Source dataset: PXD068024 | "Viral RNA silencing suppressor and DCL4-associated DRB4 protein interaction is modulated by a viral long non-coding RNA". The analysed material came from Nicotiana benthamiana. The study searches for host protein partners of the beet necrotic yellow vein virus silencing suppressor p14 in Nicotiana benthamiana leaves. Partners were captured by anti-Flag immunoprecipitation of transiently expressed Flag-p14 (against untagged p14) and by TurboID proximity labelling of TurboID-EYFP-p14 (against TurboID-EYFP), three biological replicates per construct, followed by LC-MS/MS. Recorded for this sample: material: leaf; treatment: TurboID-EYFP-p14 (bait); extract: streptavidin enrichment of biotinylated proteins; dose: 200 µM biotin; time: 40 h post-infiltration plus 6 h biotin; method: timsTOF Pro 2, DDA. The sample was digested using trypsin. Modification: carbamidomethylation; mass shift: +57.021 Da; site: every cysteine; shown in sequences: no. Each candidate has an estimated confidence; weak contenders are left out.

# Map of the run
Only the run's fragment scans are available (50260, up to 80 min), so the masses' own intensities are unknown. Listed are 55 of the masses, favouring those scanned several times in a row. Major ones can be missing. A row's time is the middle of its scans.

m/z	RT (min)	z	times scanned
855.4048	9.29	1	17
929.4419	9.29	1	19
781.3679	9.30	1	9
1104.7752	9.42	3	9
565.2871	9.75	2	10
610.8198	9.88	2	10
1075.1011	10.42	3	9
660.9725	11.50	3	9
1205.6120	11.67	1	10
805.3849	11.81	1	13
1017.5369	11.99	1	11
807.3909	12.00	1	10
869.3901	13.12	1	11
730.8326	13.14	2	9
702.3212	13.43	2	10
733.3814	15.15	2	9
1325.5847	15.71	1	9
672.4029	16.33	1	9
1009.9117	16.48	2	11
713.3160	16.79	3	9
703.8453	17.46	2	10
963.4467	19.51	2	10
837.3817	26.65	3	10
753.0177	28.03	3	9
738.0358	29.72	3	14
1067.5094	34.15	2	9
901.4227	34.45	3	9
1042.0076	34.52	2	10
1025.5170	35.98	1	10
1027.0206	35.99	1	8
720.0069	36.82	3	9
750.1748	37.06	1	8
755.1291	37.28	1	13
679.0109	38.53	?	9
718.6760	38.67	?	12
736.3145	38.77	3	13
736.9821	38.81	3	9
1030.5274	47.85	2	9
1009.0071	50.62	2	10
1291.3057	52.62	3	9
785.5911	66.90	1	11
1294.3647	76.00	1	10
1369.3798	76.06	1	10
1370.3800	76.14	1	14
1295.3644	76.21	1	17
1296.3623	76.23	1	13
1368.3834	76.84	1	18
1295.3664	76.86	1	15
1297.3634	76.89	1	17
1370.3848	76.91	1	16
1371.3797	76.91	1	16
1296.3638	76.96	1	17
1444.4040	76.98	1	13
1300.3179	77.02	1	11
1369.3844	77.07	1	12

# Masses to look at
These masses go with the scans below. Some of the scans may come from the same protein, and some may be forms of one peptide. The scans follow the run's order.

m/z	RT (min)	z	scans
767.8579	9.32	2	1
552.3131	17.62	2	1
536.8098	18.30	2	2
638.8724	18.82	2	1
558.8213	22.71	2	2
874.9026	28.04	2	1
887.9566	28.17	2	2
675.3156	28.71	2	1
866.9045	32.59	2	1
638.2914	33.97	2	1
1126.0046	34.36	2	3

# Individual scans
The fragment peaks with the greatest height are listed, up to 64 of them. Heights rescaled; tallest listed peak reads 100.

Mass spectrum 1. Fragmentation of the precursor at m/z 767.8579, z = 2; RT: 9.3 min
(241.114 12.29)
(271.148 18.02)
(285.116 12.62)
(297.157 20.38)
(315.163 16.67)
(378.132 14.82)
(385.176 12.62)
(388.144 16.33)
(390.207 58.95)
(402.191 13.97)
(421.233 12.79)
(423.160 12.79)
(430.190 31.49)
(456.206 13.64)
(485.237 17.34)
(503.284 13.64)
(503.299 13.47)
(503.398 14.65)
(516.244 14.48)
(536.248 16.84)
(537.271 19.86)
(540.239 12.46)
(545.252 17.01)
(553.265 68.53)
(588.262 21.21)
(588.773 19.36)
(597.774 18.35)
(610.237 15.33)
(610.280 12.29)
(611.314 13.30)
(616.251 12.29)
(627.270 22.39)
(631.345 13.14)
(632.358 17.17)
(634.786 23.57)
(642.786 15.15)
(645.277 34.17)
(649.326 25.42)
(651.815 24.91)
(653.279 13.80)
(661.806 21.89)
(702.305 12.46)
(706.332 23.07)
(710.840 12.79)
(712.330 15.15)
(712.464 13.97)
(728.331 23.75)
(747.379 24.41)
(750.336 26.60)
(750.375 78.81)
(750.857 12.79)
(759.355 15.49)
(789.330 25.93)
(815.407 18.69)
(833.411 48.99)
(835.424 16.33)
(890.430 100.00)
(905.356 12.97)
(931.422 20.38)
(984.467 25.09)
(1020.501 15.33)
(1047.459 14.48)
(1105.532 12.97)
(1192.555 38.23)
Marked peaks: 390.207 -> y3, 503.299 -> y4, 631.345 -> y5, 833.411 -> y7, 890.430 -> y8, 1105.532 -> y10, 553.265 -> y10++, 1192.555 -> y11, 430.190 -> b5, 645.277 -> b7, 702.305 -> b8, 789.330 -> b9, 815.407 -> y7-H2O, 588.262 -> y11-NH3++, 651.815 -> y13-H2O++, 627.270 -> b7-H2O, 759.355 -> precursor-NH3++, 315.163 -> internal-VGAS, 388.144 -> internal-QGSD
Sequences that fit:
#1 DVGASSQGSDQINTR	99%
Source protein: Phosphoinositide phosphatase SAC9 isoform X1 (LOC107817952, A0AC58RSZ8, Nicotiana tabacum)

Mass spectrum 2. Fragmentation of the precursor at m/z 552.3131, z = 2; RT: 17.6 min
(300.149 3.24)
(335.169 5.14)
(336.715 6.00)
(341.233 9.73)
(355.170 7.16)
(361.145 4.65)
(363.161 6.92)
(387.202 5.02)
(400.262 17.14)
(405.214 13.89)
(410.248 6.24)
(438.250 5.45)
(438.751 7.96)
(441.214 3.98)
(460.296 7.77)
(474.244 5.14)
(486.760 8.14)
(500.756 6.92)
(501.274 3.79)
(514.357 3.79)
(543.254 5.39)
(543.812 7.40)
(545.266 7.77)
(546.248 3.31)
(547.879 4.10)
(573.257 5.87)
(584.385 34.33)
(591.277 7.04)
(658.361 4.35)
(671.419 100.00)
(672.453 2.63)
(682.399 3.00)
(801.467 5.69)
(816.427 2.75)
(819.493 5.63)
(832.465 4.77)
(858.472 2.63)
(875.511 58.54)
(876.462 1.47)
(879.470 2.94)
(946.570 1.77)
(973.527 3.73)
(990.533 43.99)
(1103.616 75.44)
Marked peaks: 400.262 -> y3, 584.385 -> y5, 671.419 -> y6, 875.511 -> y8, 438.250 -> y8++, 990.533 -> y9, 591.277 -> b6, 832.465 -> b8, 801.467 -> y7-NH3, 858.472 -> y8-NH3, 973.527 -> y9-NH3, 486.760 -> y9-H2O++, 573.257 -> b6-H2O, 1103.616 -> precursor
Sequences that fit:
#1 LDGFSAIKPR	99%
Source protein: Phosphoinositide phosphatase SAC9 isoform X1 (LOC107817952, A0AC58RSZ8, Nicotiana tabacum)

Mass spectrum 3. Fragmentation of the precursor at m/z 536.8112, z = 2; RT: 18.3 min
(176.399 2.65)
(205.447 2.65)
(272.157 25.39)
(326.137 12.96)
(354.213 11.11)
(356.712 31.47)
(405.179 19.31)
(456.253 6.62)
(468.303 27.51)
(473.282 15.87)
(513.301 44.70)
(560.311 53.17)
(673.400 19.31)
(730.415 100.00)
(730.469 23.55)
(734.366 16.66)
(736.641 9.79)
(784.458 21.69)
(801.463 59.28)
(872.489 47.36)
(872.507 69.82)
Marked peaks: 473.282 -> y4, 560.311 -> y5, 673.400 -> y6, 730.415 -> y7, 801.463 -> y8, 872.489 -> y9, 272.157 -> b3, 513.301 -> b6, 784.458 -> b9, 456.253 -> y4-NH3, 356.712 -> y7-H2O++
Sequences that fit:
#1 TVAAGLSLANR	99%
Source protein: Phosphoinositide phosphatase SAC9 isoform X1 (LOC107817952, A0AC58RSZ8, Nicotiana tabacum)

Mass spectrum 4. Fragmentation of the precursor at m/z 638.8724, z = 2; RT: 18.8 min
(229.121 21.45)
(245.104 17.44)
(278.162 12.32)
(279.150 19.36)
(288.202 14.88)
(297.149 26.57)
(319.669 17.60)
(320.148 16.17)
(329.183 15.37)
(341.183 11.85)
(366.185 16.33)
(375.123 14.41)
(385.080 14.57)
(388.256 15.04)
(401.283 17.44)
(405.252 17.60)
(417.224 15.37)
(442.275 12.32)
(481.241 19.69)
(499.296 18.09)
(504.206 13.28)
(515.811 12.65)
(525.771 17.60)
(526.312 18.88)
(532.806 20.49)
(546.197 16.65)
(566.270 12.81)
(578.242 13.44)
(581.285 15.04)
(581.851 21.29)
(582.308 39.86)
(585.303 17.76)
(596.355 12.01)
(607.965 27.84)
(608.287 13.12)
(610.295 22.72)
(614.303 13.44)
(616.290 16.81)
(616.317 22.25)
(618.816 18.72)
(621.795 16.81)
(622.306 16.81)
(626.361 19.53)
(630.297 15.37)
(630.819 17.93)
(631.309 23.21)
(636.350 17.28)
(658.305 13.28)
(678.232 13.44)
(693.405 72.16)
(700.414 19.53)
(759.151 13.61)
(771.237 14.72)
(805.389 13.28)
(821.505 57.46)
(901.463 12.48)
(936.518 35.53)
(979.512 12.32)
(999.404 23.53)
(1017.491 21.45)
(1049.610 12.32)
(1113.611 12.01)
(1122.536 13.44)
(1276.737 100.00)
Marked peaks: 499.296 -> y4, 596.355 -> y5, 693.405 -> y6, 821.505 -> y7, 936.518 -> y8, 1049.610 -> y9, 581.851 -> y10++, 1276.737 -> precursor
Sequences that fit:
#1 NLLDKPPPLNR	99%
Source protein: Phosphoinositide phosphatase SAC9 isoform X1 (LOC107817952, A0AC58RSZ8, Nicotiana tabacum)

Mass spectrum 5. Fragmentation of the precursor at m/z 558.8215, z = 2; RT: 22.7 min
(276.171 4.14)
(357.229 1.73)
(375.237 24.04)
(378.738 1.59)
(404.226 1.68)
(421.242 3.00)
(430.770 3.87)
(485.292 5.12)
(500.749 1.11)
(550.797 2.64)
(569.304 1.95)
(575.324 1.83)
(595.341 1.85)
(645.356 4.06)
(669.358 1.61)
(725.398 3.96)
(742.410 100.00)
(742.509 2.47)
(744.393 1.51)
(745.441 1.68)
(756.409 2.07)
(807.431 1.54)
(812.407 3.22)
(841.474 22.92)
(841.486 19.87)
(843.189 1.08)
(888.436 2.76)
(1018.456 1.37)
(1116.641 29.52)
Marked peaks: 645.356 -> y5, 742.410 -> y6, 841.474 -> y7, 421.242 -> y7++, 485.292 -> y8++, 276.171 -> b2, 375.237 -> b3, 357.229 -> b3-H2O, 1116.641 -> precursor
Sequences that fit:
#1 FKVPIEVER	99%
Source protein: Phosphoinositide phosphatase SAC9 isoform X1 (LOC107817952, A0AC58RSZ8, Nicotiana tabacum)

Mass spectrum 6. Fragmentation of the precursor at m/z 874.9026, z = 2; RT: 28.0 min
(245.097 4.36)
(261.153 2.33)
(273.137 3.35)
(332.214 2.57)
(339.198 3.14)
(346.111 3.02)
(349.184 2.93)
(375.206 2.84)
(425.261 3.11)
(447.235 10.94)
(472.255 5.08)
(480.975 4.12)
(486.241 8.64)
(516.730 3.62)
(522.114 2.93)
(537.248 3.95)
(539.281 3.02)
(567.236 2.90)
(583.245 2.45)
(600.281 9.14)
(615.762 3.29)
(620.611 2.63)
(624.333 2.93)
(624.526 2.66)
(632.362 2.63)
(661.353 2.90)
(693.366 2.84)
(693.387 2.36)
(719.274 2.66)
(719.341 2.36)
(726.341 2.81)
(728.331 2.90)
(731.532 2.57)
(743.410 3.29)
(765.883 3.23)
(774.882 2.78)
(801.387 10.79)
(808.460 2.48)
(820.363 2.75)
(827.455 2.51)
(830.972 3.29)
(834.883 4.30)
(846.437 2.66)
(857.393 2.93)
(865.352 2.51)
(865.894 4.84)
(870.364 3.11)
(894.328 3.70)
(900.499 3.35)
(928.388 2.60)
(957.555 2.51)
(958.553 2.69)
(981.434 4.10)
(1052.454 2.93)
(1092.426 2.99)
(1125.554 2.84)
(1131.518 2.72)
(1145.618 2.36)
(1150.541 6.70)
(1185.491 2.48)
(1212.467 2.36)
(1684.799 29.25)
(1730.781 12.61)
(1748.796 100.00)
Marked peaks: 261.153 -> y2, 447.235 -> y3, 693.366 -> y5, 1052.454 -> y8, 801.387 -> y13++, 245.097 -> b2, 486.241 -> b4, 600.281 -> b5, 1131.518 -> y9-H2O, 583.245 -> b5-NH3, 1185.491 -> b10-H2O, 865.894 -> precursor-H2O++, 1748.796 -> precursor
Sequences that fit:
#1 M(ox)PLQNPDDEFVWNK	99%
Source protein: Phosphoinositide phosphatase SAC9 isoform X1 (LOC107817952, A0AC58RSZ8, Nicotiana tabacum)

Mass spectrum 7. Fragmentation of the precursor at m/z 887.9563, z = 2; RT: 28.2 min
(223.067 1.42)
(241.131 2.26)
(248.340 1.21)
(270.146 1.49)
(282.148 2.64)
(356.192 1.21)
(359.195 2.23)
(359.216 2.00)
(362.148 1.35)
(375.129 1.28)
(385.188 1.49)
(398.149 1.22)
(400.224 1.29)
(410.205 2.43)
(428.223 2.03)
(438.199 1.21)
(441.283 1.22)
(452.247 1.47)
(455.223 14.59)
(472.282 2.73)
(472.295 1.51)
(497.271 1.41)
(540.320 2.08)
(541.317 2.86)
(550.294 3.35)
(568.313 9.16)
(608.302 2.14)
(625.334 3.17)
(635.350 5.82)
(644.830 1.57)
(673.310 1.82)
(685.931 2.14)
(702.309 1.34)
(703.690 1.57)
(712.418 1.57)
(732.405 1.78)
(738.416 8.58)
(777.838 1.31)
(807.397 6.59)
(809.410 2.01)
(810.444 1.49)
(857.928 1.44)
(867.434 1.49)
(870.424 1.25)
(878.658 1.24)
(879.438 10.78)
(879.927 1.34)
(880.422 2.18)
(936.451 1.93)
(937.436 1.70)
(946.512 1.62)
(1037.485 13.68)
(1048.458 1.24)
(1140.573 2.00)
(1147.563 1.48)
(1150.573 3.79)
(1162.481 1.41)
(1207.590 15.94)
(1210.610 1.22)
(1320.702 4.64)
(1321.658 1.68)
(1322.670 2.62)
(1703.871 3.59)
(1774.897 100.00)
Marked peaks: 472.282 -> y4, 635.350 -> y5, 807.397 -> y7, 936.451 -> y8, 1037.485 -> y9, 1150.573 -> y10, 1207.590 -> y11, 1320.702 -> y12, 1703.871 -> y16, 270.146 -> b3, 455.223 -> b5, 568.313 -> b6, 625.334 -> b7, 738.416 -> b8, 1140.573 -> b12, 438.199 -> b5-NH3, 550.294 -> b6-H2O, 608.302 -> b7-NH3, 879.438 -> precursor-NH3++, 1774.897 -> precursor, 356.192 -> internal-NAIG, 497.271 -> internal-PTNAI
Sequences that fit:
#1 APTNAIGITEGDYLPSR	99%
Source protein: Phosphoinositide phosphatase SAC9 isoform X1 (LOC107817952, A0AC58RSZ8, Nicotiana tabacum)

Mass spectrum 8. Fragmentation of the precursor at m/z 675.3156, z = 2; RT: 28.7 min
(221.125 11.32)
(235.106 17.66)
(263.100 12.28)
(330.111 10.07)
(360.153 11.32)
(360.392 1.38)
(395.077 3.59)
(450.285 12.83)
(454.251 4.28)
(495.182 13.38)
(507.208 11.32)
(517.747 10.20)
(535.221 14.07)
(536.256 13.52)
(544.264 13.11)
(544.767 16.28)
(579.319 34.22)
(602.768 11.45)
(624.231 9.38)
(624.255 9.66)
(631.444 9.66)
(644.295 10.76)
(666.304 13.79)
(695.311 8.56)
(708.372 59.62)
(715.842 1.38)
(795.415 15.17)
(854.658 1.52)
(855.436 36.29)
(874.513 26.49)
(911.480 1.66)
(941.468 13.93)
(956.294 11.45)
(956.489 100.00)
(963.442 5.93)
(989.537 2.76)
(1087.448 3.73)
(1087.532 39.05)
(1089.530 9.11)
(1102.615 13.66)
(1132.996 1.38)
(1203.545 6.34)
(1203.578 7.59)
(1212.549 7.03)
Marked peaks: 450.285 -> y3, 579.319 -> y4, 708.372 -> y5, 855.436 -> y6, 956.489 -> y7, 1087.532 -> y8, 544.264 -> y8++, 263.100 -> b2, 495.182 -> b4, 624.255 -> b5-H2O, 235.106 -> a2, 666.304 -> precursor-H2O++, 507.208 -> internal-TFEE, 544.767 -> y8++ 13C
Sequences that fit:
#1 FDMTFEEFKR	99%
Source protein: Phosphoinositide phosphatase SAC9 isoform X1 (LOC107817952, A0AC58RSZ8, Nicotiana tabacum)

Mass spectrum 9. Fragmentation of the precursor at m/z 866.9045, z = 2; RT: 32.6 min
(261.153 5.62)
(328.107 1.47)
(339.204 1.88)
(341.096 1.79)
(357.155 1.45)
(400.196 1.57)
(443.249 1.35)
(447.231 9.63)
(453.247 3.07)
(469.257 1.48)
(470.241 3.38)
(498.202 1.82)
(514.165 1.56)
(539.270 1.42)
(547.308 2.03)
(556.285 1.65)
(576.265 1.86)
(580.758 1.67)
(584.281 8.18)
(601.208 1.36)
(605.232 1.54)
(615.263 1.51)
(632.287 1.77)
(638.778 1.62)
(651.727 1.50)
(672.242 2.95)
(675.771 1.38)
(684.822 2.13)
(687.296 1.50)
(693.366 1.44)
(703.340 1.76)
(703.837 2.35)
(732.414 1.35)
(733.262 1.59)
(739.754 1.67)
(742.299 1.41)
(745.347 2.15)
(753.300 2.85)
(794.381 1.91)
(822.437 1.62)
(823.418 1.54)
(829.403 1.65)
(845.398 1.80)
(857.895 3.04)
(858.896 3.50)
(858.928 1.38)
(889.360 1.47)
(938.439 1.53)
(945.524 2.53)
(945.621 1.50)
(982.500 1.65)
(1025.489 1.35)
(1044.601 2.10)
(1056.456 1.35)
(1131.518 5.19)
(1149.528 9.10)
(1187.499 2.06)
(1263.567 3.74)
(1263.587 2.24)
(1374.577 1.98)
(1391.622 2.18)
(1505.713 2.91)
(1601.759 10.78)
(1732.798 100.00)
Against scan 6, the neutral mass is about 16.00 Da lighter. The peaks in common include that scan's y2, y3 and y5. Moved by the same mass: that scan's b4 to 470.241, b5 to 584.281.
Marked peaks: 261.153 -> y2, 447.231 -> y3, 693.366 -> y5, 1149.528 -> y9, 1263.567 -> y10, 632.287 -> y10++, 1391.622 -> y11, 1601.759 -> y13, 470.241 -> b4, 584.281 -> b5, 1187.499 -> b10, 1131.518 -> y9-H2O, 1374.577 -> y11-NH3, 687.296 -> y11-H2O++, 556.285 -> a5, 857.895 -> precursor-H2O++, 1732.798 -> precursor, 339.204 -> internal-PLQ, 400.196 -> internal-VWN, 453.247 -> internal-PLQN
Sequences that fit:
#1 MPLQNPDDEFVWNK	99%
Source protein: Phosphoinositide phosphatase SAC9 isoform X1 (LOC107817952, A0AC58RSZ8, Nicotiana tabacum)

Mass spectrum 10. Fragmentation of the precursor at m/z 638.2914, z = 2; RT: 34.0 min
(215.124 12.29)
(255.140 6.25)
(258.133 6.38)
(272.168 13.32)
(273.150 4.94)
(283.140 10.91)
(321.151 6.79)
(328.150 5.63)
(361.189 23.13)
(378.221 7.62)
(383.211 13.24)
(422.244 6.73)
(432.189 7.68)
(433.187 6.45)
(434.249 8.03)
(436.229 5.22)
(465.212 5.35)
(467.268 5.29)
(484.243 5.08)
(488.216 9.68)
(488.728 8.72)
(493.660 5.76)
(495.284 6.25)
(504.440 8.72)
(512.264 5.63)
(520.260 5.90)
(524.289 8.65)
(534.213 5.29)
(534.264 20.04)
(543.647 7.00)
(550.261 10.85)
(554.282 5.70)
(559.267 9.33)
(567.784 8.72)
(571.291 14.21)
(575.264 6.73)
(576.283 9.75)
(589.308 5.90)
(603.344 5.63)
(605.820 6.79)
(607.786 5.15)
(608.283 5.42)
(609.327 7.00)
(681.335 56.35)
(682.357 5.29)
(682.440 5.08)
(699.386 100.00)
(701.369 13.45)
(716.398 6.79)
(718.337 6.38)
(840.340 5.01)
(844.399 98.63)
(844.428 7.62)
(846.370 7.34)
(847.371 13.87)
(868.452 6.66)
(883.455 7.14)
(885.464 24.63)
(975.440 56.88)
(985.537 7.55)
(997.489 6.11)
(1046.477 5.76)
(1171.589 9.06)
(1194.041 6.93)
Marked peaks: 272.168 -> y2, 534.264 -> y4, 681.335 -> y5, 844.399 -> y6, 975.440 -> y7, 488.216 -> y7++, 1046.477 -> y8, 432.189 -> b5, 283.140 -> b4-H2O
Sequences that fit:
#1 AGTAMYFDFPR	99%
Source protein: Phosphoinositide phosphatase SAC9 isoform X1 (LOC107817952, A0AC58RSZ8, Nicotiana tabacum)

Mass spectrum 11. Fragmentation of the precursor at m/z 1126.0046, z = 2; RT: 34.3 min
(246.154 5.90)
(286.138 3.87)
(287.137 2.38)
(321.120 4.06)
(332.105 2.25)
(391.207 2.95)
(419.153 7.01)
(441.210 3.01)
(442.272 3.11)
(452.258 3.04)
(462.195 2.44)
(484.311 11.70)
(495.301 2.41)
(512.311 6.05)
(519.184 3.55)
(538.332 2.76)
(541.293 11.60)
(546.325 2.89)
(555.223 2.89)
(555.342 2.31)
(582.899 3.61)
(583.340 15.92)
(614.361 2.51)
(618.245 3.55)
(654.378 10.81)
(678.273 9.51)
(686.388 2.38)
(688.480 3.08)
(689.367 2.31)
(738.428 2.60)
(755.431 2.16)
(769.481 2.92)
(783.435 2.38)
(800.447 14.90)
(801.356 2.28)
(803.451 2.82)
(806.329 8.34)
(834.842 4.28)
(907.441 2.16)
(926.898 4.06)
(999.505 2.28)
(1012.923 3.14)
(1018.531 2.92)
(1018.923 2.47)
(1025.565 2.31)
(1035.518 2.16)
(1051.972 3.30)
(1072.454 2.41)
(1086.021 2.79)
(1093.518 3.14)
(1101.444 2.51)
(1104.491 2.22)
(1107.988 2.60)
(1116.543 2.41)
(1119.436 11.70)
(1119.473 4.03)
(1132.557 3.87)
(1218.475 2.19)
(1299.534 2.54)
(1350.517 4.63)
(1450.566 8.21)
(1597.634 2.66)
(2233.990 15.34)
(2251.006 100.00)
Marked peaks: 246.154 -> y2, 678.273 -> y6, 806.329 -> y7, 1119.473 -> y10, 1450.566 -> y13, 1597.634 -> y14, 834.842 -> y15++, 926.898 -> y17++, 1012.923 -> y19++, 512.311 -> b5, 583.340 -> b6, 654.378 -> b7, 1132.557 -> b11, 1101.444 -> y10-H2O, 783.435 -> b8-H2O, 999.505 -> b10-H2O, 2251.006 -> precursor
Sequences that fit:
#1 LLGDIAAFTDDPSEQDDSDAR	99%
Source protein: Phosphoinositide phosphatase SAC9 isoform X1 (LOC107817952, A0AC58RSZ8, Nicotiana tabacum)

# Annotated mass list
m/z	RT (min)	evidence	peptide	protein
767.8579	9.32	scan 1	DVGASSQGSDQINTR	Phosphoinositide phosphatase SAC9 isoform X1 (A0AC58RSZ8)
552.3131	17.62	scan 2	LDGFSAIKPR	Phosphoinositide phosphatase SAC9 isoform X1 (A0AC58RSZ8)
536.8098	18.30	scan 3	TVAAGLSLANR	Phosphoinositide phosphatase SAC9 isoform X1 (A0AC58RSZ8)
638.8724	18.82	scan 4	NLLDKPPPLNR	Phosphoinositide phosphatase SAC9 isoform X1 (A0AC58RSZ8)
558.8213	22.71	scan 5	FKVPIEVER	Phosphoinositide phosphatase SAC9 isoform X1 (A0AC58RSZ8)
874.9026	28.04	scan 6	M(ox)PLQNPDDEFVWNK	Phosphoinositide phosphatase SAC9 isoform X1 (A0AC58RSZ8)
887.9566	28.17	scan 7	APTNAIGITEGDYLPSR	Phosphoinositide phosphatase SAC9 isoform X1 (A0AC58RSZ8)
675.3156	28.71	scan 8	FDMTFEEFKR	Phosphoinositide phosphatase SAC9 isoform X1 (A0AC58RSZ8)
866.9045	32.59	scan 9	MPLQNPDDEFVWNK	Phosphoinositide phosphatase SAC9 isoform X1 (A0AC58RSZ8)
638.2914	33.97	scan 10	AGTAMYFDFPR	Phosphoinositide phosphatase SAC9 isoform X1 (A0AC58RSZ8)
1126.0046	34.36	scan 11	LLGDIAAFTDDPSEQDDSDAR	Phosphoinositide phosphatase SAC9 isoform X1 (A0AC58RSZ8)

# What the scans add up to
- Scans 1, 2, 3, 4, 5, 6, 7, 8, 9, 10 and 11: 10 peptides of Phosphoinositide phosphatase SAC9 isoform X1 (LOC107817952, A0AC58RSZ8, Nicotiana tabacum). These scans cover residues 171-184, 408-424, 548-557, 1420-1454, 1478-1487, 1543-1553, 1564-1584 and 1587-1597 of its 1618 residues.